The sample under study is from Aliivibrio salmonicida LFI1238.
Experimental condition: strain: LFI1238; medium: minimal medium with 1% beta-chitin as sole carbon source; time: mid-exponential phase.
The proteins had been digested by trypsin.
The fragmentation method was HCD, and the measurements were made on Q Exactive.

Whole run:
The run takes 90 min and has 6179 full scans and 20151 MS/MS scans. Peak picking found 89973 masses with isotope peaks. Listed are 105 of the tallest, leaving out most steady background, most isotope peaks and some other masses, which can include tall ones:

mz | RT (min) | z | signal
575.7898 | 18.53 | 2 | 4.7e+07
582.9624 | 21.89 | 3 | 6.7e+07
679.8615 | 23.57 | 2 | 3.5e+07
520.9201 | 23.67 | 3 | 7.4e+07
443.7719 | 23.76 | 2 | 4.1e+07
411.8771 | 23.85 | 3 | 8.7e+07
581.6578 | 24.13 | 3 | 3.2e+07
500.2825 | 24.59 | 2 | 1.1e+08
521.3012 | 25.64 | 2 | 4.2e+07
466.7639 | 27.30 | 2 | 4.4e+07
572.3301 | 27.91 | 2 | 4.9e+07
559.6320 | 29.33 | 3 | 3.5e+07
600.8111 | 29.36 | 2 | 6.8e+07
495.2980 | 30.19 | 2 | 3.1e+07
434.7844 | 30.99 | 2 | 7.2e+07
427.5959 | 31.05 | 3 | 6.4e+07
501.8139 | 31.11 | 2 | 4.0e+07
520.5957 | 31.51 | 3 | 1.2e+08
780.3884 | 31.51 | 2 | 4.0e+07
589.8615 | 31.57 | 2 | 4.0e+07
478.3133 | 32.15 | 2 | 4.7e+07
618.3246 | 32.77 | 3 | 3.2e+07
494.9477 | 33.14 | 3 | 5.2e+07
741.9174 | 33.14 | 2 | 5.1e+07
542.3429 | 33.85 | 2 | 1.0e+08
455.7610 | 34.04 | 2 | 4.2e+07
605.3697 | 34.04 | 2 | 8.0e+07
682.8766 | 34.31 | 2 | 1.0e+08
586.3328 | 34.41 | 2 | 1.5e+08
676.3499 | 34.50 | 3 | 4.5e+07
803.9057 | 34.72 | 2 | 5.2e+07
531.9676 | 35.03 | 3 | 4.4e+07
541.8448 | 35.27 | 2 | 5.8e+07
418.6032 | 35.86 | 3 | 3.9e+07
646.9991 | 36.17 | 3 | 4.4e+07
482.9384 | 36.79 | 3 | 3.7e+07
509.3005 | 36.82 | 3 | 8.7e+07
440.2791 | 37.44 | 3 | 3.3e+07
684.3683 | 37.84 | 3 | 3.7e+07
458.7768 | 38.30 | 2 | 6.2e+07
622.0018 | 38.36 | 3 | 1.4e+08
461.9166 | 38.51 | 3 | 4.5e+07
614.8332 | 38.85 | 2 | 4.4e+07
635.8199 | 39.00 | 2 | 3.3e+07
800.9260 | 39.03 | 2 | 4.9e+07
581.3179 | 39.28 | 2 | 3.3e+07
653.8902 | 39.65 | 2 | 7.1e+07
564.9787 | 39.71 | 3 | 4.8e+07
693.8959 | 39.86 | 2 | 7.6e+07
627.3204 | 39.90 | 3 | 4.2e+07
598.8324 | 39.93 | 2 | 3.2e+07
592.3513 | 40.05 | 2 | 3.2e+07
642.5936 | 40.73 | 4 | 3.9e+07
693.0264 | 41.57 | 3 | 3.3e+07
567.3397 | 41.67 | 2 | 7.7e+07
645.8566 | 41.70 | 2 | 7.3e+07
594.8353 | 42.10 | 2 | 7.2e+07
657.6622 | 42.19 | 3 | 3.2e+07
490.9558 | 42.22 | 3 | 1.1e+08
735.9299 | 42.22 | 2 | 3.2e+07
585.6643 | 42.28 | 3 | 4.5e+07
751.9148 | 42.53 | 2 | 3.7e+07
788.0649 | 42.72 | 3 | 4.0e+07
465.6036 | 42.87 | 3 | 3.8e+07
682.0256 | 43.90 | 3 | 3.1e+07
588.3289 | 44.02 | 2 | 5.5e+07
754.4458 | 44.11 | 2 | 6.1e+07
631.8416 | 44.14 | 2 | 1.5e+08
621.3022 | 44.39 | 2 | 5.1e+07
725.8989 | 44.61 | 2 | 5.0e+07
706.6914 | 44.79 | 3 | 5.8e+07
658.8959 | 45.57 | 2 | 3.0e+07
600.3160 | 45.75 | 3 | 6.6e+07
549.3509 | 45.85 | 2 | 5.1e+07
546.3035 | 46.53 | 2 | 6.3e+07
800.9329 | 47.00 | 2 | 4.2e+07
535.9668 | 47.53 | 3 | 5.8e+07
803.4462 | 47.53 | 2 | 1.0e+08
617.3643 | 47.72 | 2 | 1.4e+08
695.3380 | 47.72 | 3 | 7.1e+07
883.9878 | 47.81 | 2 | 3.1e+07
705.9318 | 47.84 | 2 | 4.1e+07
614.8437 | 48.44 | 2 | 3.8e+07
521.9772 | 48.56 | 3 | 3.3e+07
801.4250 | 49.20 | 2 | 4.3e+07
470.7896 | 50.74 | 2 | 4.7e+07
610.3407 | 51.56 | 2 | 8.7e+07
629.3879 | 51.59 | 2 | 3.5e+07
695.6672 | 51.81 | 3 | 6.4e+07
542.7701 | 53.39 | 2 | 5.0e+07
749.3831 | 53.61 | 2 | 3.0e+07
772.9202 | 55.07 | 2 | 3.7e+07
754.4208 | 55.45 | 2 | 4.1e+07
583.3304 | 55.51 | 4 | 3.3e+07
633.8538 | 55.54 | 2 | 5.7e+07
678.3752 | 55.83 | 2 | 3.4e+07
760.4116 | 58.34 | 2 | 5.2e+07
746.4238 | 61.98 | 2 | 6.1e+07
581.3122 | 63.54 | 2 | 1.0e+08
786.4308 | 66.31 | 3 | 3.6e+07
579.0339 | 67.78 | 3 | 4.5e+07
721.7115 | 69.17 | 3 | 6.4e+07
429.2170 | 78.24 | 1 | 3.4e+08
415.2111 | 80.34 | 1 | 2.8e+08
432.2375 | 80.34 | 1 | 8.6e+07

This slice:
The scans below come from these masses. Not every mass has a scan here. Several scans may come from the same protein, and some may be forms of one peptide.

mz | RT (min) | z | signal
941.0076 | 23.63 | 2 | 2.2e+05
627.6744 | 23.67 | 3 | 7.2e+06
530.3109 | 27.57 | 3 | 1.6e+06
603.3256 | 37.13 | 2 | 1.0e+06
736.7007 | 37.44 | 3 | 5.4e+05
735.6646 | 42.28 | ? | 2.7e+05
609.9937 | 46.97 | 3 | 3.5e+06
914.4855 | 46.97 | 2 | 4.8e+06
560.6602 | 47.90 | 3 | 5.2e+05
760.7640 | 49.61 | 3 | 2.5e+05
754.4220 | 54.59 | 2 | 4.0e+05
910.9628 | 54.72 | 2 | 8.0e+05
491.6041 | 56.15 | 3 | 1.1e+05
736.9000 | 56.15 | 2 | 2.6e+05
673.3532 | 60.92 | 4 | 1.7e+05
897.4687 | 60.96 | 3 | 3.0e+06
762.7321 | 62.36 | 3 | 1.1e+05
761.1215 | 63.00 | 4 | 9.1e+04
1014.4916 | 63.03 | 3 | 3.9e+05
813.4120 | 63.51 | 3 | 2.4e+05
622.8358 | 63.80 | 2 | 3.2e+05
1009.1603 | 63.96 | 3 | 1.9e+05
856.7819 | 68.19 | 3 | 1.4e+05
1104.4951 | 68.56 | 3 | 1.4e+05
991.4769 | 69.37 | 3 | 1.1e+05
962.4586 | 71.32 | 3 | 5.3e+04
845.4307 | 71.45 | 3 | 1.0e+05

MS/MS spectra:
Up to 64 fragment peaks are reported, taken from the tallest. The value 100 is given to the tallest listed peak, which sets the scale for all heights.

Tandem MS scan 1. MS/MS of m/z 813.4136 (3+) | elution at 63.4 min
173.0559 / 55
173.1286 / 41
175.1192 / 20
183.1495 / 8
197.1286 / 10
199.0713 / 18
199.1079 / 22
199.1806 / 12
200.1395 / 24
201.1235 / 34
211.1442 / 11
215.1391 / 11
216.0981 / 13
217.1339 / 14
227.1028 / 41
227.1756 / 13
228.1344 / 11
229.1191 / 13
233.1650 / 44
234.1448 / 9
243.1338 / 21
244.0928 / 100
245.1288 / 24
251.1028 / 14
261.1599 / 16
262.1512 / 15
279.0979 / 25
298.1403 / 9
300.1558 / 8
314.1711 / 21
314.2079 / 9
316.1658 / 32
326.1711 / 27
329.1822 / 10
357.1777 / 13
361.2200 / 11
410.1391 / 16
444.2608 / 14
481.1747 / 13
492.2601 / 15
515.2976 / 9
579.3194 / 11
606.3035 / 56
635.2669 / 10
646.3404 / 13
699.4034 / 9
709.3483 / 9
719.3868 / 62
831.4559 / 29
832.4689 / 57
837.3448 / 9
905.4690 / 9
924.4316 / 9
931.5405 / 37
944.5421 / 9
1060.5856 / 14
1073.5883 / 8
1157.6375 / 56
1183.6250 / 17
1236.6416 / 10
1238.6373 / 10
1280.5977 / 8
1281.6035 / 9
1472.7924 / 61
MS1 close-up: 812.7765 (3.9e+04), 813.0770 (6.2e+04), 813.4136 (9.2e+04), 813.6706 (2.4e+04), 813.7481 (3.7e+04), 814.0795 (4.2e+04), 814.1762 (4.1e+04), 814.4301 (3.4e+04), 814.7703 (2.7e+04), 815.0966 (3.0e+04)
Explained peaks: 175.1192: y1 +R; 262.1512: y2 +S; 361.2200: y3 +V; 492.2601: y4 +M; 606.3035: y5 +N; 719.3868: y6 +L; 832.4689: y7 +L; 931.5405: y8 +V; 1060.5856: y9 +E; 1157.6375: y10 +P; 579.3194: y10 2+; 1472.7924: y13 +PFA; 173.0559: b2 +DG; 244.0928: b3 +A; 357.1777: b4 +I; 635.2669: b6 +DY; 837.3448: b8 +MA; 1280.5977: b12; 216.0981: a3; 329.1822: a4; 199.1079: int PE-CO; 199.1806: int LL-CO; 200.1395: int AK; 201.1235: int ID-CO; 217.1339: int PF-CO; 227.1028: int PE; 227.1756: int LL; 228.1344: int LN; 229.1191: int ID; 245.1288: int PF; 251.1028: int DY-CO; 279.0979: int DY; 298.1403: int APE; 300.1558: int AID; 316.1658: int PFA; 326.1711: int PEV; 410.1391: int DYM; 444.2608: int AKPF; 481.1747: int DYMA; 1281.6035: b12 M+1
Ranking:
- DGAIDYMAKPFAPEVLLNMVSR isolated at M+1 - confident
Source protein: Sigma-54 dependent response regulator (flaM, B6EJE0)

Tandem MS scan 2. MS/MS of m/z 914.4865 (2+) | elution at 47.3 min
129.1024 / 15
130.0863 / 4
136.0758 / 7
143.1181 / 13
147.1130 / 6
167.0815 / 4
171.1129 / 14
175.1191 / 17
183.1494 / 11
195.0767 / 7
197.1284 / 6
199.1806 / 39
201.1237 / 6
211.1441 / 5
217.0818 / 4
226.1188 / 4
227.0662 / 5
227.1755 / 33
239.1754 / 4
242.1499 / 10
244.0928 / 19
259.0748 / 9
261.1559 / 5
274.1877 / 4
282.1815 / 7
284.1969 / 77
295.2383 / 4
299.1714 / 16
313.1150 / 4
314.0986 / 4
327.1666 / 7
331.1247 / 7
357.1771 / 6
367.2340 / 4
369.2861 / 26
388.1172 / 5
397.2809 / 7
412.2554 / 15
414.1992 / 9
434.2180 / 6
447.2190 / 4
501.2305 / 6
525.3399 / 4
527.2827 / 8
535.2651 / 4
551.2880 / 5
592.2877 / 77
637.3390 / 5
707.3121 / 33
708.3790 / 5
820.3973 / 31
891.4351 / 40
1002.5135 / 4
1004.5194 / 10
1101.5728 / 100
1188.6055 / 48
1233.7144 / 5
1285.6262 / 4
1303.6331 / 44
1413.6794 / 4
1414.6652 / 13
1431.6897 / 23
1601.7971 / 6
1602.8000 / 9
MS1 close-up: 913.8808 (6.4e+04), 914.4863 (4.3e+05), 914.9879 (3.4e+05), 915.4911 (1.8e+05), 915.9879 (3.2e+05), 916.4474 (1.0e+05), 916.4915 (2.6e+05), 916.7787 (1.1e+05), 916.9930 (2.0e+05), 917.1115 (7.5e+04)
Explained peaks: 175.1191: y1 +R; 274.1877: y2 +V; 434.2180: y3 +C(+57.02); 535.2651: y4 +T; 592.2877: y5 +G; 707.3121: y6 +D; 820.3973: y7 +I; 891.4351: y8 +A; 1004.5194: y9 +I; 1101.5728: y10 +P; 551.2880: y10 2+; 1188.6055: y11 +S; 1303.6331: y12 +D; 1431.6897: y13 +Q; 1601.7971: y15 +GL; 227.1755: b2 +IL; 284.1969: b3 +G; 397.2809: b4 +L; 525.3399: b5 +Q; 1285.6262: y12-H2O; 1413.6794: y13-H2O; 1414.6652: y13-NH3; 199.1806: a2; 369.2861: a4; 143.1181: int LG-CO; 171.1129: int LG; 183.1494: int PI-CO; 211.1441: int PI; 242.1499: int LQ; 244.0928: int QD; 282.1815: int PIA; 299.1714: int GLQ; 313.1150: int QDS-H2O; 331.1247: int QDS; 357.1771: int LQD; 412.2554: int LGLQ; 414.1992: int GLQD; 1602.8000: y15 M+1
Ranking:
- ILGLQDSPIAIDGTC(+57.02)VR - confident
Source protein: Aspartate-semialdehyde dehydrogenase (asd, B6EIH6)

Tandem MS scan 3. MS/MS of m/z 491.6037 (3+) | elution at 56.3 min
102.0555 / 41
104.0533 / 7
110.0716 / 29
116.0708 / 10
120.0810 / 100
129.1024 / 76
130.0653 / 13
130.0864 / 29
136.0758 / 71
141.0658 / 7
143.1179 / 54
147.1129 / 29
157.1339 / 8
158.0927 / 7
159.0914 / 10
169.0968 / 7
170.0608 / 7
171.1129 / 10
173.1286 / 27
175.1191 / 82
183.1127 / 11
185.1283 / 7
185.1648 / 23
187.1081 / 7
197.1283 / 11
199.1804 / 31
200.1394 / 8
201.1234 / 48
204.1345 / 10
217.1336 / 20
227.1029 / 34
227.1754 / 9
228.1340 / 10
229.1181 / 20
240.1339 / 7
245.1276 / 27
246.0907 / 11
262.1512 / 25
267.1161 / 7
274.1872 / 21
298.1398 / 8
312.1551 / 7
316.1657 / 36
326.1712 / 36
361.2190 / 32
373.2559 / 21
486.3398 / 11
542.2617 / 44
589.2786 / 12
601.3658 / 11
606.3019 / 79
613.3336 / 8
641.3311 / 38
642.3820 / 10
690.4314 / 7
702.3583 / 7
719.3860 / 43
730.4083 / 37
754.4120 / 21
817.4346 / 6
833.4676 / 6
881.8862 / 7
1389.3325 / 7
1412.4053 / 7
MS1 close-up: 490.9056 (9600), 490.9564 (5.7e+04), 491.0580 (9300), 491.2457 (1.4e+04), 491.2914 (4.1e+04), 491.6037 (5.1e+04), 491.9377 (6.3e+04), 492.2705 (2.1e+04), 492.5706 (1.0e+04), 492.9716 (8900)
Explained peaks: 175.1191: y1 +R; 262.1512: y2 +S; 361.2190: y3 +V; 606.3019: y5 +NM; 719.3860: y6 +L; 245.1276: b2 +PF; 316.1657: b3 +A; 542.2617: b5 +PE; 641.3311: b6 +V; 754.4120: b7 +L; 158.0927: y1-NH3; 589.2786: y5-NH3; 702.3583: y6-NH3; 217.1336: a2; 613.3336: a6; 298.1398: int APE; 326.1712: int PEV; 102.0555: immonium E; 104.0533: immonium M; 120.0810: immonium F
Ranking:
- PFAPEVLLNMVSR - confident
Source protein: Sigma-54 dependent response regulator (flaM, B6EJE0)

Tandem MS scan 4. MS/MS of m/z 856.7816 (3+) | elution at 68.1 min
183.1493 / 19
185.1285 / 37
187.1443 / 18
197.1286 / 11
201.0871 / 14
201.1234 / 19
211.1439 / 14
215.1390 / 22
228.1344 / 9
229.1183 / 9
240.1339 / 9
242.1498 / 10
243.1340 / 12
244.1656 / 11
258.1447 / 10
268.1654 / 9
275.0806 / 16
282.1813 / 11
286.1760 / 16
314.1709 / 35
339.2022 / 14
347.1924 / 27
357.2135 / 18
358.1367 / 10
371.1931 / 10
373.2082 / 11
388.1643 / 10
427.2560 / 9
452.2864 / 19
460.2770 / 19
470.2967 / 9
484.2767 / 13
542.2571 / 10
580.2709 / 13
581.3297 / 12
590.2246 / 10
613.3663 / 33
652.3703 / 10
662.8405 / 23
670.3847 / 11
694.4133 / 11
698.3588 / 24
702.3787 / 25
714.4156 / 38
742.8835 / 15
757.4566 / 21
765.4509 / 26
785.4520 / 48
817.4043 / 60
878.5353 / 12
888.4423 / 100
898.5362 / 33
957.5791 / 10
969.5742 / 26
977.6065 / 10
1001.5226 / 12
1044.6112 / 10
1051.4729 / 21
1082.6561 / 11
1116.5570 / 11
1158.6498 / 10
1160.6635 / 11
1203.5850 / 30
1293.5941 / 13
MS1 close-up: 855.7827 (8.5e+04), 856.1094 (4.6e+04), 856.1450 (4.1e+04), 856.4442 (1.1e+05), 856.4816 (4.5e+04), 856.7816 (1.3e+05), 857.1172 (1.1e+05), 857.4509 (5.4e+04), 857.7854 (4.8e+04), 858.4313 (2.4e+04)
Explained peaks: no assignments
Ranking: unassigned

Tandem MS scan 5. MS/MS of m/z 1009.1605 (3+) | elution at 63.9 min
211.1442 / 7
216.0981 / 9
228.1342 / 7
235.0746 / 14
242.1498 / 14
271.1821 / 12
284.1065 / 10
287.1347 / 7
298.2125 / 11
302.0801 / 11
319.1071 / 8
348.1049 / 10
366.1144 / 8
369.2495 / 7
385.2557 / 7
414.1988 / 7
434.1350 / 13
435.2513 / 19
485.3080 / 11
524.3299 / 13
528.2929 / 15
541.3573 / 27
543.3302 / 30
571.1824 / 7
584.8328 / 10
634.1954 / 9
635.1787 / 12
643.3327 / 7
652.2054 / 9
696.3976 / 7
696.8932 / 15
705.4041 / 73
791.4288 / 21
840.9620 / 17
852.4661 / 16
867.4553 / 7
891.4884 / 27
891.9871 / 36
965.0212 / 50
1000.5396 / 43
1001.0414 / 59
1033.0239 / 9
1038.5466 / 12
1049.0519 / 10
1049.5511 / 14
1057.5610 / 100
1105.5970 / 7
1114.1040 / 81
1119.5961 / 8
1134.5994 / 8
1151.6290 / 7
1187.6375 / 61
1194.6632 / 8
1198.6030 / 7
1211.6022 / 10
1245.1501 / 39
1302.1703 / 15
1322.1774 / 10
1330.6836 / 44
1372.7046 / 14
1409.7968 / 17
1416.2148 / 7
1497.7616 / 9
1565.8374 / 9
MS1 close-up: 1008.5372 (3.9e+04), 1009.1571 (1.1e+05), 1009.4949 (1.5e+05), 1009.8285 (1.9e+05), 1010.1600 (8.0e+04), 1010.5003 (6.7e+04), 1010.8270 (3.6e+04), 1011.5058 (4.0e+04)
Explained peaks: 541.3573: y4; 271.1821: y4 2+; 435.2513: y8 2+; 528.2929: y9 2+ +W; 584.8328: y10 2+ +L; 1409.7968: y12 +QL; 705.4041: y12 2+; 791.4288: y14 2+ +GD; 840.9620: y15 2+ +V; 891.4884: y16 2+ +T; 965.0212: y17 2+ +F; 1000.5396: y18 2+ +A; 1057.5610: y19 2+ +N; 1114.1040: y20 2+ +L; 1187.6375: y21 2+ +F; 1245.1501: y22 2+ +D; 1302.1703: y23 2+ +N; 1330.6836: y24 2+ +G; 235.0746: b2 +M(+15.99)S; 366.1144: b3 +M; 652.2054: b6 +GND; 524.3299: y4-NH3; 852.4661: y8-NH3; 1038.5466: y9-NH3; 1151.6290: y10-NH3; 696.3976: y12-H2O 2+; 696.8932: y12-NH3 2+; 1049.0519: y19-NH3 2+; 1105.5970: y20-NH3 2+; 1322.1774: y24-NH3 2+; 348.1049: b3-H2O; 634.1954: b6-H2O; 635.1787: b6-NH3; 211.1442: int PL; 228.1342: int LN; 242.1498: int QL; 414.1988: int GDQL; 891.9871: y16 2+ M+1; 1001.0414: y18 2+ M+1; 1049.5511: y19-NH3 2+ M+1
Ranking:
- M(+15.99)SMGNDFLNAFTVGDQLLWGAAEPLRR - fairly confident
- MSM(+15.99)GNDFLNAFTVGDQLLWGAAEPLRR - doubtful
Source protein: Aspartate-semialdehyde dehydrogenase (asd, B6EIH6)

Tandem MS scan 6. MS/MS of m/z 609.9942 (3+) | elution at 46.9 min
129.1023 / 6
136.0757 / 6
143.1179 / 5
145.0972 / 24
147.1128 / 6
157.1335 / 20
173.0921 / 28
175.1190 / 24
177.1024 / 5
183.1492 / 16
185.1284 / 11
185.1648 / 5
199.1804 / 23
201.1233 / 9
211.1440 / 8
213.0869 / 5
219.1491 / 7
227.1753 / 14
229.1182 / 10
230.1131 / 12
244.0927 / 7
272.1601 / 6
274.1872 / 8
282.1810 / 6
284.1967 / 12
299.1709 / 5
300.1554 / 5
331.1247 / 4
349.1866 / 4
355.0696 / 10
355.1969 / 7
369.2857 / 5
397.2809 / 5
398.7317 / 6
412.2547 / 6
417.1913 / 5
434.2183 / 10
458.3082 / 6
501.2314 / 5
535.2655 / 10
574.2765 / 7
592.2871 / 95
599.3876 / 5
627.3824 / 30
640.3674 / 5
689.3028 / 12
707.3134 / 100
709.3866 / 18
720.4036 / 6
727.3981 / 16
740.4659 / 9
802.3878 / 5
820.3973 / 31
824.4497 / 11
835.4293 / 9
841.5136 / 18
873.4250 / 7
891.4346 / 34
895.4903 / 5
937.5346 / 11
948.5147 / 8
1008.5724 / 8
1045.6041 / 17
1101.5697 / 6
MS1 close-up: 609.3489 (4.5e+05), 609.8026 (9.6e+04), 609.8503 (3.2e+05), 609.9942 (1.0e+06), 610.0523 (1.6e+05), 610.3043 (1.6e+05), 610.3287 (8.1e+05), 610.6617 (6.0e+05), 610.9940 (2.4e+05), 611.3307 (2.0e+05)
The same neutral mass as scan 2, at another charge and at about the same time. Shared peaks include that scan's y2, y3, y4, y5, y6, y7, y8 and y10.
Explained peaks: 175.1190: y1 +R; 274.1872: y2 +V; 434.2183: y3 +C(+57.02); 535.2655: y4 +T; 592.2871: y5 +G; 707.3134: y6 +D; 820.3973: y7 +I; 891.4346: y8 +A; 1101.5697: y10 +PI; 227.1753: b2 +IL; 284.1967: b3 +G; 397.2809: b4 +L; 640.3674: b6 +QD; 727.3981: b7 +S; 824.4497: b8 +P; 937.5346: b9 +I; 1008.5724: b10 +A; 417.1913: y3-NH3; 574.2765: y5-H2O; 689.3028: y6-H2O; 802.3878: y7-H2O; 873.4250: y8-H2O; 709.3866: b7-H2O; 199.1804: a2; 369.2857: a4; 157.1335: int IA-CO; 183.1492: int PI-CO; 185.1284: int IA; 201.1233: int ID-CO; 211.1440: int PI; 229.1182: int ID; 244.0927: int QD; 282.1810: int PIA; 299.1709: int GLQ; 300.1554: int AID; 331.1247: int QDS; 412.2547: int LGLQ
Ranking:
- ILGLQDSPIAIDGTC(+57.02)VR - confident
Source protein: Aspartate-semialdehyde dehydrogenase (asd, B6EIH6)

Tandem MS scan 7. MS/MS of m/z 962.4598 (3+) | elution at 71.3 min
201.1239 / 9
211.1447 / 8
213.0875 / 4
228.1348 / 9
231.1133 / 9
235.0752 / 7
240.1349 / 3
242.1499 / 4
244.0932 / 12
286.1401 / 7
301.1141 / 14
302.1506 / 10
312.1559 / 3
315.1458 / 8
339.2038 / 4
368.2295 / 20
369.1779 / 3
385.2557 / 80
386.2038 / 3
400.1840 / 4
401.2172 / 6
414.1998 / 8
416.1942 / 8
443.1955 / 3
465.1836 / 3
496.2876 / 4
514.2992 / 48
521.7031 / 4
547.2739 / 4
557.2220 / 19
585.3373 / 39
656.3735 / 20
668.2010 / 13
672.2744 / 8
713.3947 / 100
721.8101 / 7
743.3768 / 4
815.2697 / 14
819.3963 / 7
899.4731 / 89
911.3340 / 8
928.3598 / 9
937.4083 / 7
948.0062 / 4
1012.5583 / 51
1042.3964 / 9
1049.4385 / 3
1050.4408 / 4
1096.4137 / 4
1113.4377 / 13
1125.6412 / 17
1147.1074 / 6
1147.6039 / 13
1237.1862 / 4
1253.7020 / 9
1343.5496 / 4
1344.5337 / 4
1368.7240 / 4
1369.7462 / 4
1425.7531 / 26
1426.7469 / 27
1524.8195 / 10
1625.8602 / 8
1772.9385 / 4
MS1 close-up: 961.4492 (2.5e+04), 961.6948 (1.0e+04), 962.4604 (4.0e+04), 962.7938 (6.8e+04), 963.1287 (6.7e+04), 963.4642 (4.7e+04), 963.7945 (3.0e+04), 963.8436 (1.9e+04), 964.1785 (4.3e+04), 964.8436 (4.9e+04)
Explained peaks: 385.2557: y3 +PLR; 514.2992: y4 +E; 585.3373: y5 +A; 656.3735: y6 +A; 713.3947: y7 +G; 899.4731: y8 +W; 1012.5583: y9 +L; 1125.6412: y10 +L; 1253.7020: y11 +Q; 1368.7240: y12 +D; 1425.7531: y13 +G; 1524.8195: y14 +V; 1625.8602: y15 +T; 1772.9385: y16 +F; 235.0752: b2 +M(+15.99)S; 668.2010: b6; 815.2697: b7 +F; 928.3598: b8 +L; 1042.3964: b9 +N; 1113.4377: b10 +A; 368.2295: y3-NH3; 496.2876: y4-H2O; 911.3340: b8-NH3; 1049.4385: b10-CH4SO; 1096.4137: b10-NH3; 1343.5496: b12-H2O; 1344.5337: b12-NH3; 201.1239: int TV; 211.1447: int PL; 228.1348: int LN; 242.1499: int QL; 244.0932: int DQ; 301.1141: int GDQ; 315.1458: int WGA; 369.1779: int AAEP; 400.1840: int VGDQ; 414.1998: int GDQL; 1050.4408: b10-CH4SO M+1; 1426.7469: y13 M+1
Ranking:
- M(+15.99)SM(+15.99)GNDFLNAFTVGDQLLWGAAEPLR - confident
Source protein: Aspartate-semialdehyde dehydrogenase (asd, B6EIH6)

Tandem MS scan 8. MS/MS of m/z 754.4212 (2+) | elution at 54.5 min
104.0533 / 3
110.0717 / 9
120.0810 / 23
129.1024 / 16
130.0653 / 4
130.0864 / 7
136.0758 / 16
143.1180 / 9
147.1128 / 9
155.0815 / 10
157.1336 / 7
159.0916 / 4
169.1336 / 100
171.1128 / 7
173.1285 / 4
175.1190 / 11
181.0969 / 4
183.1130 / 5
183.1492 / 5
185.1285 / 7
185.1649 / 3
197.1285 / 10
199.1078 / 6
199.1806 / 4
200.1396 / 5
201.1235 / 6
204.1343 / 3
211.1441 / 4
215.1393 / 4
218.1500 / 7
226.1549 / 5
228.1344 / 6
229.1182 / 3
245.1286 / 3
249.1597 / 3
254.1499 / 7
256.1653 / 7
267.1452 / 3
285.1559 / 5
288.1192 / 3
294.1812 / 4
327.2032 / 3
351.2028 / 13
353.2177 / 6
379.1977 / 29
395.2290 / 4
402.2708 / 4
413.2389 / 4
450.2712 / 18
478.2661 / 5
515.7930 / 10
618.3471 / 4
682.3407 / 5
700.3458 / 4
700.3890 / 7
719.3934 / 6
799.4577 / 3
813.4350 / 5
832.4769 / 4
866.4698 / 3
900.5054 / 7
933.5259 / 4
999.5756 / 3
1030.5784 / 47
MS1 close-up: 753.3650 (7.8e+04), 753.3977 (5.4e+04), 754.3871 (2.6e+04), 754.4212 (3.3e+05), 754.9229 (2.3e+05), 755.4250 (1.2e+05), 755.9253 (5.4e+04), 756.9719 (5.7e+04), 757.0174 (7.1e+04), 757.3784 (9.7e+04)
Explained peaks: 147.1128: y1 +K; 218.1500: y2 +A; 402.2708: y4 +AI; 618.3471: y6 +SE; 719.3934: y7 +T; 832.4769: y8 +L; 933.5259: y9 +T; 1030.5784: y10 +P; 515.7930: y10 2+; 379.1977: b4; 478.2661: b5 +V; 129.1024: y1-H2O; 130.0864: y1-NH3; 200.1396: y2-H2O; 201.1235: y2-NH3; 254.1499: a3; 351.2028: a4; 450.2712: a5; 256.1653: int AIA; 288.1192: int SEA; 294.1812: int PVP; 395.2290: int PVPT; 413.2389: int PTLT
Ranking:
- (-17.03)-QGLPVPTLTSEAIAK - confident
Source protein: Sigma-54 dependent response regulator (flaM, B6EJE0)

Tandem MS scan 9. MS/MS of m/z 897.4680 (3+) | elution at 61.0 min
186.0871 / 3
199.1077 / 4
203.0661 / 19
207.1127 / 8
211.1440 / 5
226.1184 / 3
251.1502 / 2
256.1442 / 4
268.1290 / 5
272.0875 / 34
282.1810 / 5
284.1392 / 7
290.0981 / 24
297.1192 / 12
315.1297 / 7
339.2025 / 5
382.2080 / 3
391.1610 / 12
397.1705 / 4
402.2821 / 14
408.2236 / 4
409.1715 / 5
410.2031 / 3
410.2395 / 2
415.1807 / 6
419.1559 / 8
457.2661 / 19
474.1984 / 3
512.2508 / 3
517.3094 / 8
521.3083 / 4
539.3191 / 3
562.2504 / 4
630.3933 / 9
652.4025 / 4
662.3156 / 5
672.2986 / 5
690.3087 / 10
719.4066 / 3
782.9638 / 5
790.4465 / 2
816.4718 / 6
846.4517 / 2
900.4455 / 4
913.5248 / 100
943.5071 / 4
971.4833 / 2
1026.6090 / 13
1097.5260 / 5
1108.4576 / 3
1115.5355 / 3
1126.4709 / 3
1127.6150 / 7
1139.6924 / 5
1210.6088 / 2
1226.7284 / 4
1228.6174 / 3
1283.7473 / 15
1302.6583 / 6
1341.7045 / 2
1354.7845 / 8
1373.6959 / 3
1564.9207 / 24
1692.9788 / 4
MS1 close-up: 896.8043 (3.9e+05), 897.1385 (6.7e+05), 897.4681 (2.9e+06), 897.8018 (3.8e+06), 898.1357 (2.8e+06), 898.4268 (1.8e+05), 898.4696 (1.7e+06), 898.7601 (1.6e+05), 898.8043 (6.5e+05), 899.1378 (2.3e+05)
Explained peaks: 402.2821: y3 +VKR; 517.3094: y4 +D; 630.3933: y5 +I; 816.4718: y6 +W; 913.5248: y7 +P; 457.2661: y7 2+; 1026.6090: y8 +I; 1139.6924: y9 +L; 1226.7284: y10 +S; 1283.7473: y11 +G; 1354.7845: y12 +A; 1564.9207: y14 +PL; 782.9638: y14 2+; 1692.9788: y16 +GA; 1127.6150: y21 2+; 203.0661: b2 +SD; 290.0981: b3 +S; 1126.4709: b11; 272.0875: b3-H2O; 419.1559: b4-H2O; 1108.4576: b11-H2O; 199.1077: int PT; 211.1440: int PL; 226.1184: int GAP; 256.1442: int PW-CO; 282.1810: int APL; 284.1392: int PW; 339.2025: int GAPL; 415.1807: int PTSE; 512.2508: int PWID; 539.3191: int PLAGSL; 562.2504: int PTSEF
Ranking:
- SDSFPTSEFGAPLAGSLIPWIDVKR - confident
Source protein: Aspartate-semialdehyde dehydrogenase (asd, B6EIH6)
Another precursor seems to contribute: EGQILFTYLHLAPDFPQTEDLIK [z=3] - 315.1297: b3; 846.4517: y7; 943.5071: y8; 1302.6583: y11; 1373.6959: y12

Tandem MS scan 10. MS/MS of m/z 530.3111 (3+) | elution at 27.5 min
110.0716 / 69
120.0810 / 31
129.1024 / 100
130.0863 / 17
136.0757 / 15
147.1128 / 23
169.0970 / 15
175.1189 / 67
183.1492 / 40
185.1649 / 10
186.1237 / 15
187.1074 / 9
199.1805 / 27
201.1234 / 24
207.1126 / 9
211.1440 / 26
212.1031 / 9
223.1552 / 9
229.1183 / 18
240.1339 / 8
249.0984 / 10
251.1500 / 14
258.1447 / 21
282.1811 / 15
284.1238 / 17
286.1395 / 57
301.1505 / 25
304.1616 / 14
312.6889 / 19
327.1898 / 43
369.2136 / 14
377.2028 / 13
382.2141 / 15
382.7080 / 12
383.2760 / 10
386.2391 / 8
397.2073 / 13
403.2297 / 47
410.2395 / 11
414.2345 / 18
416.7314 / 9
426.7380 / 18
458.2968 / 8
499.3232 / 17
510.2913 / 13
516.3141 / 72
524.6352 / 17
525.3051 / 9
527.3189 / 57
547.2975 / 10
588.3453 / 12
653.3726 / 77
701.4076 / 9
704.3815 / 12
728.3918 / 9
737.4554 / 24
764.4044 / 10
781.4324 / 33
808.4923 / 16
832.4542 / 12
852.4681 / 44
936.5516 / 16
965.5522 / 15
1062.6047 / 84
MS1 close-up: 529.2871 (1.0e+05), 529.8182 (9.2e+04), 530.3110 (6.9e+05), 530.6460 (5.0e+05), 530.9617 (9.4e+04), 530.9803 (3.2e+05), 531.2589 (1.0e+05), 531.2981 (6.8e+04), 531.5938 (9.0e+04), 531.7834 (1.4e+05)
Explained peaks: 175.1189: y1 +R; 304.1616: y2 +E; 403.2297: y3 +V; 516.3141: y4 +L; 653.3726: y5 +H; 327.1898: y5 2+; 781.4324: y6 +Q; 852.4681: y7 +A; 426.7380: y7 2+; 965.5522: y8 +L; 1062.6047: y9 +P; 588.3453: y10 2+ +I; 186.1237: b2 +KG; 301.1505: b3 +D; 414.2345: b4 +I; 527.3189: b5 +I; 312.6889: b6 2+ +P; 737.4554: b7 +L; 808.4923: b8 +A; 936.5516: b9 +Q; 764.4044: y6-NH3; 382.2141: y6-H2O 2+; 382.7080: y6-NH3 2+; 169.0970: b2-NH3; 284.1238: b3-NH3; 397.2073: b4-NH3; 510.2913: b5-NH3; 386.2391: a4; 499.3232: a5; 524.6352: prec-NH3 3+; 183.1492: int IP-CO; 201.1234: int DI-CO; 211.1440: int IP; 223.1552: int HL-CO; 229.1183: int DI; 251.1500: int HL; 282.1811: int PLA; 286.1395: int GDI; 410.2395: int PLAQ; 547.2975: int PLAQH; 110.0716: immonium H
Ranking:
- KGDIIPLAQHLVER - confident
Source protein: Sigma-54 dependent response regulator (flaM, B6EJE0)

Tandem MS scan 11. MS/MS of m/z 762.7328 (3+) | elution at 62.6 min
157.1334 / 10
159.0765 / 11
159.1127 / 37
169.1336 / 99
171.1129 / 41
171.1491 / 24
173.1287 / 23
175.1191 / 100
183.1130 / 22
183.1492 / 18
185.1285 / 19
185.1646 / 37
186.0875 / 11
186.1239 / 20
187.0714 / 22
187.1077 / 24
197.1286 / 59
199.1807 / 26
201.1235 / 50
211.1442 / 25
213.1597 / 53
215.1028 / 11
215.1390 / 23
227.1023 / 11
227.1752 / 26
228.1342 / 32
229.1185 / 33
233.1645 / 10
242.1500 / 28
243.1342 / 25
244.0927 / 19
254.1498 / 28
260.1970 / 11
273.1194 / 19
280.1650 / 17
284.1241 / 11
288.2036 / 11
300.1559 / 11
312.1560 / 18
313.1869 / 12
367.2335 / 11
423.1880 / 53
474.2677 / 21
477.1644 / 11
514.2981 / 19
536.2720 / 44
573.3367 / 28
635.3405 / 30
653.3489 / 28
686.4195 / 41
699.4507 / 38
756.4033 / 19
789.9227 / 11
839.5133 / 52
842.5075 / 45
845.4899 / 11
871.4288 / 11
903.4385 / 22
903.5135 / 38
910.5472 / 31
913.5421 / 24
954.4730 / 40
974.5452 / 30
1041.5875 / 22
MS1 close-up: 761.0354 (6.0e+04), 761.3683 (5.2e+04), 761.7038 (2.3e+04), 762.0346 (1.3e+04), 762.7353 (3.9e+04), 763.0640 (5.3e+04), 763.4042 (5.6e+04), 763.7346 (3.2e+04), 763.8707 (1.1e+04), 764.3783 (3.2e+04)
Explained peaks: 175.1191: y1 +R; 288.2036: y2 +L; 699.4507: y7; 903.5135: y9 +GM(+15.99); 974.5452: y10 +A; 227.1023: b2 +EP; 653.3489: b6; 954.4730: b9 +VSD; 839.5133: y9-CH4SO; 910.5472: y10-CH4SO; 1041.5875: y11-CH4SO; 423.1880: b4-H2O; 536.2720: b5-H2O; 635.3405: b6-H2O; 228.1342: int GGL; 242.1500: int GLA; 312.1560: int PVD
Ranking:
- EPVDIVVSDVQMAGM(+15.99)GGLALLR - fairly confident
Source protein: Sigma-54 dependent response regulator (flaM, B6EJE0)

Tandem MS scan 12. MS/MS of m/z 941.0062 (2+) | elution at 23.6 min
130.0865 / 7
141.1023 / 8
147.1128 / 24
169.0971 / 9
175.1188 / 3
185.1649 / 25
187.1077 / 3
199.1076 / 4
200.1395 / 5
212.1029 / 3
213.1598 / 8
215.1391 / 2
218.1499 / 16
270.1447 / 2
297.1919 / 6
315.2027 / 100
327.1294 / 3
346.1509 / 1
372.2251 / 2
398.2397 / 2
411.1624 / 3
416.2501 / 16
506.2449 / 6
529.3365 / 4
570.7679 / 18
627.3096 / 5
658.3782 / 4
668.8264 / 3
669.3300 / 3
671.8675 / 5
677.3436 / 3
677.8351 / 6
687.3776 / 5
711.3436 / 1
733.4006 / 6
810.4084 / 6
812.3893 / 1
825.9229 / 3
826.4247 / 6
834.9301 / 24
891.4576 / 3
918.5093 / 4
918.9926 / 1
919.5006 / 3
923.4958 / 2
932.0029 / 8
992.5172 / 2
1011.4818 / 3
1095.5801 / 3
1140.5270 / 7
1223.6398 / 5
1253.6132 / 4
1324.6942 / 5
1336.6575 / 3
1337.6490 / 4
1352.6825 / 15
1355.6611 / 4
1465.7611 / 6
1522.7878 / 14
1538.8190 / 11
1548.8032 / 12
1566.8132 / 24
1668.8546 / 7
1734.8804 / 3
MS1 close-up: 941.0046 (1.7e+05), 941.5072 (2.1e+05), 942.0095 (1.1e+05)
Explained peaks: 147.1128: y1 +K; 218.1499: y2 +A; 315.2027: y3 +P; 416.2501: y4 +T; 529.3365: y5 +L; 658.3782: y6 +E; 671.8675: y12 2+; 1668.8546: y15 +PND; 834.9301: y15 2+; 213.1598: b2 +VI; 810.4084: b7; 923.4958: b8 +I; 1095.5801: b10 +TA; 1223.6398: b11 +Q; 1352.6825: b12 +E; 1465.7611: b13 +L; 1566.8132: b14 +T; 130.0865: y1-NH3; 200.1395: y2-H2O; 297.1919: y3-H2O; 398.2397: y4-H2O; 825.9229: y15-H2O 2+; 826.4247: y15-NH3 2+; 1548.8032: b14-H2O; 185.1649: a2; 1324.6942: a12; 1538.8190: a14; 932.0029: prec-H2O 2+; 141.1023: int PA-CO; 169.0971: int PA; 199.1076: int TP; 212.1029: int PN; 215.1391: int IT; 270.1447: int TPA; 327.1294: int PND; 711.3436: int PNDRDI
Ranking:
- VIPNDRDITAQELTPAK - confident
Source protein: Aspartate-semialdehyde dehydrogenase (asd, B6EIH6)

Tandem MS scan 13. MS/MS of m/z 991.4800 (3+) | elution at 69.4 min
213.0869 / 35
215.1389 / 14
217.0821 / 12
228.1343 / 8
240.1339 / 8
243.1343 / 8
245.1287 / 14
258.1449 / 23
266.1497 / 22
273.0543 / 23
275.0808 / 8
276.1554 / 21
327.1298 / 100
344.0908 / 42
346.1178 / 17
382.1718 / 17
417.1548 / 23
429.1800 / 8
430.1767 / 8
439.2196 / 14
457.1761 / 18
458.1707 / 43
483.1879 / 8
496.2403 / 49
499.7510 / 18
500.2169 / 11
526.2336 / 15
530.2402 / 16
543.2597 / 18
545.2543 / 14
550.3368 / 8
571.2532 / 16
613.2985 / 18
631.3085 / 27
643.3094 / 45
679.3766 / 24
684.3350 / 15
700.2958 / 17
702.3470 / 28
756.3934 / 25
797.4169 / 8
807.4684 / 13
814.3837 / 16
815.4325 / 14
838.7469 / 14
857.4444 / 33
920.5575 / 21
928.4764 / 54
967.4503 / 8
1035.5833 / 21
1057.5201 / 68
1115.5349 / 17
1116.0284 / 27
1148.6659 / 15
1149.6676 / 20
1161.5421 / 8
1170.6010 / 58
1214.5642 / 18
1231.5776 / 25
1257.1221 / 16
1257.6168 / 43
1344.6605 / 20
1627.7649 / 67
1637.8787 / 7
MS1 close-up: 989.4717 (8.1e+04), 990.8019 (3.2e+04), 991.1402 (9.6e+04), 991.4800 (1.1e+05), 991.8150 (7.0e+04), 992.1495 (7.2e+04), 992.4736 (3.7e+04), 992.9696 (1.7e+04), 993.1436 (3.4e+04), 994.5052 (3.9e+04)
Explained peaks: 276.1554: y2 +EK; 439.2196: y3 +Y; 496.2403: y4 +G; 643.3094: y5 +F; 756.3934: y6 +L; 857.4444: y7 +T; 928.4764: y8 +A; 1057.5201: y9 +E; 1170.6010: y10 +L; 1627.7649: y14; 814.3837: y14 2+; 217.0821: b2 +SE; 631.3085: b6; 702.3470: b7 +A; 815.4325: b8 +I; 1231.5776: b12; 1344.6605: b13 +I; 258.1449: y2-H2O; 500.2169: b5-H2O; 613.2985: b6-H2O; 684.3350: b7-H2O; 797.4169: b8-H2O; 213.0869: int PD; 215.1389: int TL; 228.1343: int IN; 243.1343: int LE; 245.1287: int PF; 275.0808: int NC(+57.02); 327.1298: int PDN; 346.1178: int NC(+57.02)A; 417.1548: int NC(+57.02)AA; 458.1707: int PDNM; 571.2532: int PDNML; 700.2958: int PDNMLE
Ranking:
- SEGPFIAINC(+57.02)AAIPDNMLEATLFGYEK isolated at M+1 - confident
Source protein: Sigma-54 dependent response regulator (flaM, B6EJE0)

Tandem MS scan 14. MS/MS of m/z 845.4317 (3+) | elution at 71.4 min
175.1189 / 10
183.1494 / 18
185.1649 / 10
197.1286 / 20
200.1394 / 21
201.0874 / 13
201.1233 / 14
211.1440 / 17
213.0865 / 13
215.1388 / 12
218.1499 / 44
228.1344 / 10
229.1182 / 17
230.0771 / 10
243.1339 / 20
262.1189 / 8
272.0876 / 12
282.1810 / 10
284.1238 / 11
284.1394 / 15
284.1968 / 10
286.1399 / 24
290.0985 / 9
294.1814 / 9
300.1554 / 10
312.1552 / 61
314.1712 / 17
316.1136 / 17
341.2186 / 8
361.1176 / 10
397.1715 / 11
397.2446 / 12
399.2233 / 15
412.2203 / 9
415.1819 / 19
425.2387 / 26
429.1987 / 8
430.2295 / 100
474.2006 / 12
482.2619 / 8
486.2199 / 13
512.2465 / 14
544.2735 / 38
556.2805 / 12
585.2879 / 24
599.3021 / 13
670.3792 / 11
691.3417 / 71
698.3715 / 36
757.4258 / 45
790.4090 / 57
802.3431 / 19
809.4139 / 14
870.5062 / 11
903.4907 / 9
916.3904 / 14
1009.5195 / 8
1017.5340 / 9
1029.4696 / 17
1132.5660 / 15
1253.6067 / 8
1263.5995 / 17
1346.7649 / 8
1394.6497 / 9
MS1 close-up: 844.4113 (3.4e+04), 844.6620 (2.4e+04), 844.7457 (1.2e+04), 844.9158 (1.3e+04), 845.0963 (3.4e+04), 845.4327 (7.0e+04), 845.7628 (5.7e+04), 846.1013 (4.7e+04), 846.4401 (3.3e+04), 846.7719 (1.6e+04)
Against scan 9, the neutral mass is about 156.11 Da lighter. Recurring here: that scan's b3. Moved by the same mass: scan 9's y7 to 757.4258 (y6 here), y8 to 870.5062 (y7 here).
Explained peaks: 757.4258: y6; 870.5062: y7 +I; 290.0985: b3 +SDS; 272.0876: b3-H2O
Ranking:
- SDSFPTSEFGAPLAGSLIPWIDVK - tentative
Source protein: Aspartate-semialdehyde dehydrogenase (asd, B6EIH6), if the peptide is right

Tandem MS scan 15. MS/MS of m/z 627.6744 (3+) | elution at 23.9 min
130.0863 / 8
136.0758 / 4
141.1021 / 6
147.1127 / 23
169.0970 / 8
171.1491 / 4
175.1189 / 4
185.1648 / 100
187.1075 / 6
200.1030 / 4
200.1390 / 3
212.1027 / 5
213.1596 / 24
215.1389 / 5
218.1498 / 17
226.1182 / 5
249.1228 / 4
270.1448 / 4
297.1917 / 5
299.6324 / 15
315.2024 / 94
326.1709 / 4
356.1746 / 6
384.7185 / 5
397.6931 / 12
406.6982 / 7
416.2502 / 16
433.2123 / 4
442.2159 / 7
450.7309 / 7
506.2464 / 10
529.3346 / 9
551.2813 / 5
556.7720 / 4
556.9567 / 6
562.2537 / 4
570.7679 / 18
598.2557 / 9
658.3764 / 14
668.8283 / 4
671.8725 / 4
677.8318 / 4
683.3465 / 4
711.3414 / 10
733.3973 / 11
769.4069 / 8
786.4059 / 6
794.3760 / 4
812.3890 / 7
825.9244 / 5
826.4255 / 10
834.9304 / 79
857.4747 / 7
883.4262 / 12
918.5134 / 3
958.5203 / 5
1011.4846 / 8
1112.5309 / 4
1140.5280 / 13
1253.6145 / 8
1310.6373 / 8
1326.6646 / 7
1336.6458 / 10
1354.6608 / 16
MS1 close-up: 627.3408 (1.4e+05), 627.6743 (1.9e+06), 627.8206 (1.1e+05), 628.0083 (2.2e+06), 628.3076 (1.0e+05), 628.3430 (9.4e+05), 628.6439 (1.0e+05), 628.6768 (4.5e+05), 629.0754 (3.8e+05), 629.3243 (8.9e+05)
The same neutral mass as scan 12, in a different charge state and at about the same time. The peaks in common include that scan's y1, y2, y3, y4, y5, y6, y12 2+ and y15 2+.
Explained peaks: 147.1127: y1 +K; 218.1498: y2 +A; 315.2024: y3 +P; 416.2502: y4 +T; 529.3346: y5 +L; 658.3764: y6 +E; 857.4747: y8 +AQ; 958.5203: y9 +T; 671.8725: y12 2+ +RDI; 786.4059: y14 2+ +ND; 834.9304: y15 2+ +P; 556.9567: y15 3+; 213.1596: b2 +VI; 130.0863: y1-NH3; 200.1390: y2-H2O; 297.1917: y3-H2O; 769.4069: y7-NH3; 384.7185: y7-H2O 2+; 825.9244: y15-H2O 2+; 826.4255: y15-NH3 2+; 185.1648: a2; 141.1021: int PA-CO; 169.0970: int PA; 200.1030: int AQ; 212.1027: int PN; 215.1389: int IT; 270.1448: int TPA; 598.2557: int PNDRD; 711.3414: int PNDRDI
Ranking:
- VIPNDRDITAQELTPAK - confident
Source protein: Aspartate-semialdehyde dehydrogenase (asd, B6EIH6)

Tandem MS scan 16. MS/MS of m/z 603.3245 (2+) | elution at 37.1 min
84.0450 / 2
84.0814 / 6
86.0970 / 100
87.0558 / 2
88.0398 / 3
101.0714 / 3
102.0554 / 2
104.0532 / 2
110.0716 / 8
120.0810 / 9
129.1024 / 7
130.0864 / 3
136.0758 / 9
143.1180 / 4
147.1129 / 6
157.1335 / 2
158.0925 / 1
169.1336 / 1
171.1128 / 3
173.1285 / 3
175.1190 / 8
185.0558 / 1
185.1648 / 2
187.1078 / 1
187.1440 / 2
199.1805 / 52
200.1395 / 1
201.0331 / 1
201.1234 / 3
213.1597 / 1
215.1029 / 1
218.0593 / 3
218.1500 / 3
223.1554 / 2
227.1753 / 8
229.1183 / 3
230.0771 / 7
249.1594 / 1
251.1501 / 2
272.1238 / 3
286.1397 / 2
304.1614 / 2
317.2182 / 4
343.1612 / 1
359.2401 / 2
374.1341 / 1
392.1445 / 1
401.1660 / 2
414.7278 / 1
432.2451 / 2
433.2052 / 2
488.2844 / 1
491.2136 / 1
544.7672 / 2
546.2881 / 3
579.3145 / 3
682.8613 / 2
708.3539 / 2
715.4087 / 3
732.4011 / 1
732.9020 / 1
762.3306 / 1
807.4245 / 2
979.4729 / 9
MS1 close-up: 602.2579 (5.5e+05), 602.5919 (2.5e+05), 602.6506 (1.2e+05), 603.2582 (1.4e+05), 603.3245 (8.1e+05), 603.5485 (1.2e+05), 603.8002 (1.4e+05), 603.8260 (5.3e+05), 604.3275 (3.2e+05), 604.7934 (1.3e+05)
Explained peaks: 147.1129: y1 +K; 218.1500: y2 +A; 317.2182: y3 +V; 432.2451: y4 +D; 579.3145: y5 +F; 708.3539: y6 +E; 807.4245: y7 +V; 979.4729: y9 +GD; 227.1753: b2 +LI; 129.1024: y1-H2O; 130.0864: y1-NH3; 200.1395: y2-H2O; 201.1234: y2-NH3; 199.1805: a2; 143.1180: int IG-CO; 171.1128: int IG; 187.1078: int DV-CO; 215.1029: int DV; 229.1183: int VE; 272.1238: int GDV; 286.1397: int IGD; 374.1341: int EFD-H2O; 392.1445: int EFD; 401.1660: int GDVE; 433.2052: int FDVA; 491.2136: int DVEF; 84.0450: immonium E-H2O; 84.0814: immonium K-NH3; 86.0970: immonium L/I; 88.0398: immonium D; 102.0554: immonium E; 120.0810: immonium F
Ranking:
- LIGDVEFDVAK - confident
Source protein: Bifunctional protein FolD (folD, B6EIM4)

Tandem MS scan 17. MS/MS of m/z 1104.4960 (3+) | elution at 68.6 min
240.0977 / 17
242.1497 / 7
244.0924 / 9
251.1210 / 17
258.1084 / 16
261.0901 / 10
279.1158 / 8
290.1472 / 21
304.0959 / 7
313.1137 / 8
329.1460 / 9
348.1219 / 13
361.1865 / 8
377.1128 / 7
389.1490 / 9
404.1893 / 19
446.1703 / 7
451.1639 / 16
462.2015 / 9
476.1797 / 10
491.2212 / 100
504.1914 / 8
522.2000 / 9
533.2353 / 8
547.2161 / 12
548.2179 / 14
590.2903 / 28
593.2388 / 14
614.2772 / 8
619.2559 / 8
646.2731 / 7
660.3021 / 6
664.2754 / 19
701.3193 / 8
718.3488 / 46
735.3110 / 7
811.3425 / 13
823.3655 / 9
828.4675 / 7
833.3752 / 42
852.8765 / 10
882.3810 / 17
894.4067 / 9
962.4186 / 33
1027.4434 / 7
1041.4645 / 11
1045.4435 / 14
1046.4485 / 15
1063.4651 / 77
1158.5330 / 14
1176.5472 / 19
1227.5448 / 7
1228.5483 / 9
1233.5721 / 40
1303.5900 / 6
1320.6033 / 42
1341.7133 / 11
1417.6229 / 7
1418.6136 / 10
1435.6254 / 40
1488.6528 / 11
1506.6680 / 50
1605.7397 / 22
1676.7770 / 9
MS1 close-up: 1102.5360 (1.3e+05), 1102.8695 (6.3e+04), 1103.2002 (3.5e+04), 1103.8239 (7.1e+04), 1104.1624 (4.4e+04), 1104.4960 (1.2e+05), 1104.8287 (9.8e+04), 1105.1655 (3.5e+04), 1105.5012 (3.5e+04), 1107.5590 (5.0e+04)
Explained peaks: no assignments
Ranking: unknown

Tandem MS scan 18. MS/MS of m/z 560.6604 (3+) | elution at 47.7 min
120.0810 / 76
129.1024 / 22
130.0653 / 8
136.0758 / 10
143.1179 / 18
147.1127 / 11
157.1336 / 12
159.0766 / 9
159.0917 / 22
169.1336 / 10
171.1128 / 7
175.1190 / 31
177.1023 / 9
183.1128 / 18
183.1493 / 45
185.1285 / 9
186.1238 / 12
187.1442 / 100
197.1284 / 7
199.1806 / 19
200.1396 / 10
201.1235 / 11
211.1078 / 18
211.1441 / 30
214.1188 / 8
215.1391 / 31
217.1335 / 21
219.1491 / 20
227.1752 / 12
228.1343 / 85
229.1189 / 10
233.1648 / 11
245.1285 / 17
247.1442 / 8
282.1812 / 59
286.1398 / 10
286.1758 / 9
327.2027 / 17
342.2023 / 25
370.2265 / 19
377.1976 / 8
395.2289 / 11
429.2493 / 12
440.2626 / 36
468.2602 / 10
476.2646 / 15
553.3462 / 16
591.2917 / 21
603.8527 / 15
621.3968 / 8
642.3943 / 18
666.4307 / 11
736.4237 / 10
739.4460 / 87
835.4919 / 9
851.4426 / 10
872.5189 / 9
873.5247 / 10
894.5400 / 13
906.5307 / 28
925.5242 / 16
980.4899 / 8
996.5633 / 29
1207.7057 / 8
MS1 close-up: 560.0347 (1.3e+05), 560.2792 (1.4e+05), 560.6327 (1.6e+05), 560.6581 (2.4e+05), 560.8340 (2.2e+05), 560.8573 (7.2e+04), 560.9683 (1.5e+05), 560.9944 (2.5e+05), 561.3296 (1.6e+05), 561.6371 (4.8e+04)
Explained peaks: 175.1190: y1 +R; 642.3943: y5; 739.4460: y6 +P; 370.2265: y6 2+; 925.5242: y7 +W; 996.5633: y8 +A; 603.8527: y10 2+ +PI; 228.1343: b2 +LN; 327.2027: b3 +V; 211.1078: b2-NH3; 200.1396: a2; 282.1812: int PIA; 429.2493: int FPIA; 468.2602: int PIAW; 120.0810: immonium F; 159.0917: immonium W
Ranking:
- LNVFPIAWPPLKER - confident
Source protein: Sigma-54 dependent response regulator (flaM, B6EJE0)

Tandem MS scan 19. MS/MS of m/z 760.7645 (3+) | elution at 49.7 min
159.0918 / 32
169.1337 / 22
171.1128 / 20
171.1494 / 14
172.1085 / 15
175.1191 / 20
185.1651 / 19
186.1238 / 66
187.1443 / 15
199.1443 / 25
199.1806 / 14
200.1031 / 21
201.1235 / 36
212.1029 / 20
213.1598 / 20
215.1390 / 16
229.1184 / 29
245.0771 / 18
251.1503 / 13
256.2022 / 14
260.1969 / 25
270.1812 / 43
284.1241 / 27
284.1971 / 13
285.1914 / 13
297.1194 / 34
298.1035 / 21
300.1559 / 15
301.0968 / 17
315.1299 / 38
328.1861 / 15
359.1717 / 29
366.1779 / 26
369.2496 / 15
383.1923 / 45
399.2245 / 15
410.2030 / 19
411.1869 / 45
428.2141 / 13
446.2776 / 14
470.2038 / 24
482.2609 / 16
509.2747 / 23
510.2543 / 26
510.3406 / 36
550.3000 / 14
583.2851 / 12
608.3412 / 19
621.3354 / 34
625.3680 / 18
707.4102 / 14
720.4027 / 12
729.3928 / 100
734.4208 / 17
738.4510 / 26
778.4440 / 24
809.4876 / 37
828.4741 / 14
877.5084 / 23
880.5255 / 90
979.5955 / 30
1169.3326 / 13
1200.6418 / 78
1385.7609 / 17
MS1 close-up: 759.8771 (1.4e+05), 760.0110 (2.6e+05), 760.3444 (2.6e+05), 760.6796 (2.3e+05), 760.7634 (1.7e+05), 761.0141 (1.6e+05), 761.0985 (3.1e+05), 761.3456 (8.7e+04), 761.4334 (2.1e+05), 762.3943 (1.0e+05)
Explained peaks: 260.1969: y2 +IK; 446.2776: y3 +W; 729.3928: y6 +PGE; 1200.6418: y10; 1385.7609: y12 +GK; 877.5084: y16 2+; 200.1031: b2 +QA; 315.1299: b3 +D; 428.2141: b4 +L; 297.1194: b3-H2O; 298.1035: b3-NH3; 410.2030: b4-H2O; 411.1869: b4-NH3; 509.2747: b5-H2O; 510.2543: b5-NH3; 608.3412: b6-H2O; 707.4102: b7-H2O; 172.1085: a2; 270.1812: int VVA; 284.1241: int PGE; 285.1914: int VGK; 300.1559: int ADL; 328.1861: int DLV; 359.1717: int PNF; 369.2496: int VVVA; 399.2245: int ADLV; 470.2038: int PGEW; 583.2851: int PGEWI; 159.0918: immonium W
Ranking:
- QADLVVVAVGKPNFIPGEWIK - confident
Source protein: Bifunctional protein FolD (folD, B6EIM4)
Another precursor seems to contribute: GTC(+57.02)M(+15.99)NC(+57.02)SDDELVAAIDHLIK [z=3] - 510.3406: y4; 625.3680: y5; 738.4510: y6; 809.4876: y7; 880.5255: y8; 979.5955: y9

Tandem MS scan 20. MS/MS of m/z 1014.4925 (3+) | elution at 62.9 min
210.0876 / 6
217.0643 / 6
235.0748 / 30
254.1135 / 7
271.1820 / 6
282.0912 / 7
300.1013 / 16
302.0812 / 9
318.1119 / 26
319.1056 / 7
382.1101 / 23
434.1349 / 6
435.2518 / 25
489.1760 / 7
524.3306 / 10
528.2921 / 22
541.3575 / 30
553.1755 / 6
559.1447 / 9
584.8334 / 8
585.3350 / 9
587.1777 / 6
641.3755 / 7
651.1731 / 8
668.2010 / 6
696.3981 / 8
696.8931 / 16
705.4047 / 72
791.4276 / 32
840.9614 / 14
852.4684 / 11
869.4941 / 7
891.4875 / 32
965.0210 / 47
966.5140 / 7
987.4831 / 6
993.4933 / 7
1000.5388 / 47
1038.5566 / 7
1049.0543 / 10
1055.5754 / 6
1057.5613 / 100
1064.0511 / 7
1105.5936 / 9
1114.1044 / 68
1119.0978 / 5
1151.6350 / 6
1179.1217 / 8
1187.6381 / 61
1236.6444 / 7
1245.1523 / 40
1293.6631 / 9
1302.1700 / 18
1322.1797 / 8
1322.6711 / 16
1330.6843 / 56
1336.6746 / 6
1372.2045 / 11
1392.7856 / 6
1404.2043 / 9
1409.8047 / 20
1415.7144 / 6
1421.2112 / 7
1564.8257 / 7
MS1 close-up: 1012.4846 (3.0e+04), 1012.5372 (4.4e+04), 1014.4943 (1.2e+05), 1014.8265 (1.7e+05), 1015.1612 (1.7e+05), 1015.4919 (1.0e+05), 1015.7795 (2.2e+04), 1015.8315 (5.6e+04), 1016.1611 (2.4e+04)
Relative to scan 5, this peptide measures about 16.00 Da heavier. Shared peaks include that scan's y17 2+, y18 2+, y19 2+, y20 2+, y21 2+, y22 2+, y23 2+ and y24 2+. Shifted by that mass: that scan's b3 to 382.1101, b6 to 668.2010.
Explained peaks: 541.3575: y4; 271.1820: y4 2+; 869.4941: y8; 435.2518: y8 2+; 1055.5754: y9 +W; 528.2921: y9 2+; 584.8334: y10 2+ +L; 641.3755: y11 2+ +L; 1409.8047: y12 +Q; 705.4047: y12 2+; 791.4276: y14 2+ +GD; 840.9614: y15 2+ +V; 891.4875: y16 2+ +T; 965.0210: y17 2+ +F; 1000.5388: y18 2+ +A; 1057.5613: y19 2+ +N; 1114.1044: y20 2+ +L; 1187.6381: y21 2+ +F; 1245.1523: y22 2+ +D; 1302.1700: y23 2+ +N; 1330.6843: y24 2+ +G; 1404.2043: y25 2+ +M(+15.99); 235.0748: b2 +M(+15.99)S; 382.1101: b3 +M(+15.99); 553.1755: b5 +GN; 668.2010: b6 +D; 524.3306: y4-NH3; 852.4684: y8-NH3; 1038.5566: y9-NH3; 1151.6350: y10-NH3; 1392.7856: y12-NH3; 696.3981: y12-H2O 2+; 696.8931: y12-NH3 2+; 1564.8257: y14-NH3; 1049.0543: y19-NH3 2+; 1105.5936: y20-NH3 2+; 1179.1217: y21-NH3 2+; 1236.6444: y22-NH3 2+; 1293.6631: y23-NH3 2+; 1322.1797: y24-NH3 2+; 1372.2045: y25-CH4SO 2+; 217.0643: b2-H2O; 318.1119: b3-CH4SO; 489.1760: b5-CH4SO; 651.1731: b6-NH3; 319.1056: int M(+15.99)GN; 434.1349: int M(+15.99)GND; 585.3350: y10 2+ M+1; 1322.6711: y24-NH3 2+ M+1
Ranking:
- M(+15.99)SM(+15.99)GNDFLNAFTVGDQLLWGAAEPLRR - confident
Source protein: Aspartate-semialdehyde dehydrogenase (asd, B6EIH6)

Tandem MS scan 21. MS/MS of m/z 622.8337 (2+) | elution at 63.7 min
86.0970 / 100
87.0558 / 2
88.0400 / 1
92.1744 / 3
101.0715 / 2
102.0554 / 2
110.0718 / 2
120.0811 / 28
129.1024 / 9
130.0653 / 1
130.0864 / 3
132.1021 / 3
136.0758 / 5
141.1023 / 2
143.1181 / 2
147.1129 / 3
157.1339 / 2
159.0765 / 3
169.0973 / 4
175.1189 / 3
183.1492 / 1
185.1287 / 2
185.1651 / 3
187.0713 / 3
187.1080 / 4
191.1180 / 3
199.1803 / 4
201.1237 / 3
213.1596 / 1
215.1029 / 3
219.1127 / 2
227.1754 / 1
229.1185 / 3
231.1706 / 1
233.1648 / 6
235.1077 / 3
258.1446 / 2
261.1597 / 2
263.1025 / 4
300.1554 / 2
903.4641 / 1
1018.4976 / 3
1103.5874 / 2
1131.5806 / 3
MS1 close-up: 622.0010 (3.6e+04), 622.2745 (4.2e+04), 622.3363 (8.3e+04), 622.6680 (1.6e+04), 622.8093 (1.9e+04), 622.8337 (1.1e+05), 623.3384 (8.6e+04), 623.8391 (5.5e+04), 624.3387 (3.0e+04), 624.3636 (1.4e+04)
Explained peaks: no assignments
Ranking: no reliable match

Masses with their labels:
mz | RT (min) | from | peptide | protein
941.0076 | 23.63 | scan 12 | VIPNDRDITAQELTPAK | asd
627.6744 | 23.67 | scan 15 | VIPNDRDITAQELTPAK | asd
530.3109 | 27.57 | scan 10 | KGDIIPLAQHLVER | flaM
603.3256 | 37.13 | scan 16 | LIGDVEFDVAK | folD
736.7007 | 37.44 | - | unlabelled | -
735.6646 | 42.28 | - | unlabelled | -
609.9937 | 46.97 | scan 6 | ILGLQDSPIAIDGTC(+57.02)VR | asd
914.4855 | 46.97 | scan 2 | ILGLQDSPIAIDGTC(+57.02)VR | asd
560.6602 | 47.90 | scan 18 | LNVFPIAWPPLKER | flaM
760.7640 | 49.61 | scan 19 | QADLVVVAVGKPNFIPGEWIK | folD
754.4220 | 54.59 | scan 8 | (-17.03)-QGLPVPTLTSEAIAK | flaM
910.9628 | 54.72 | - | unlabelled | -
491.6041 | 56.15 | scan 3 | PFAPEVLLNMVSR | flaM
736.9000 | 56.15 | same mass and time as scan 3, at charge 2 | PFAPEVLLNMVSR | flaM
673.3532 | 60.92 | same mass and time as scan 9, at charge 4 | SDSFPTSEFGAPLAGSLIPWIDVKR | asd
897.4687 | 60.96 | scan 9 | SDSFPTSEFGAPLAGSLIPWIDVKR | asd
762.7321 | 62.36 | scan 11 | EPVDIVVSDVQMAGM(+15.99)GGLALLR | flaM
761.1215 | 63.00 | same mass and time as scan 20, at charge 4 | M(+15.99)SM(+15.99)GNDFLNAFTVGDQLLWGAAEPLRR | asd
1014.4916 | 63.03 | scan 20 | M(+15.99)SM(+15.99)GNDFLNAFTVGDQLLWGAAEPLRR | asd
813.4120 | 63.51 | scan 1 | DGAIDYMAKPFAPEVLLNMVSR isolated at M+1 | flaM
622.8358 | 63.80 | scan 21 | unlabelled | -
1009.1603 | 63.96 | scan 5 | M(+15.99)SMGNDFLNAFTVGDQLLWGAAEPLRR (site uncertain) | asd
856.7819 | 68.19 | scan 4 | unlabelled | -
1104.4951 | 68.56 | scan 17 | unlabelled | -
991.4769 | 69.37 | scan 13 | SEGPFIAINC(+57.02)AAIPDNMLEATLFGYEK isolated at M+1 | flaM
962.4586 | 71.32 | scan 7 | M(+15.99)SM(+15.99)GNDFLNAFTVGDQLLWGAAEPLR | asd
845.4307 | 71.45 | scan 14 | SDSFPTSEFGAPLAGSLIPWIDVK (uncertain) | asd, if the peptide is right

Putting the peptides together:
- Scans 1, 3, 8, 10, 11, 13 and 18: 7 peptides of Sigma-54 dependent response regulator (flaM, B6EJE0). These scans cover residues 46-67, 96-117, 177-203, 290-317 and 322-336 of its 478 residues.
- Scans 2, 5, 6, 7, 9, 12, 15 and 20: 5 peptides of Aspartate-semialdehyde dehydrogenase (asd, B6EIH6). These scans cover residues 209-233, 251-267, 304-320 and 335-361 of its 371 residues. Scan 14 may belong here too.
- Scans 16 and 19: 2 peptides of Bifunctional protein FolD (folD, B6EIM4). These scans cover residues 202-222 and 240-250 of its 285 residues.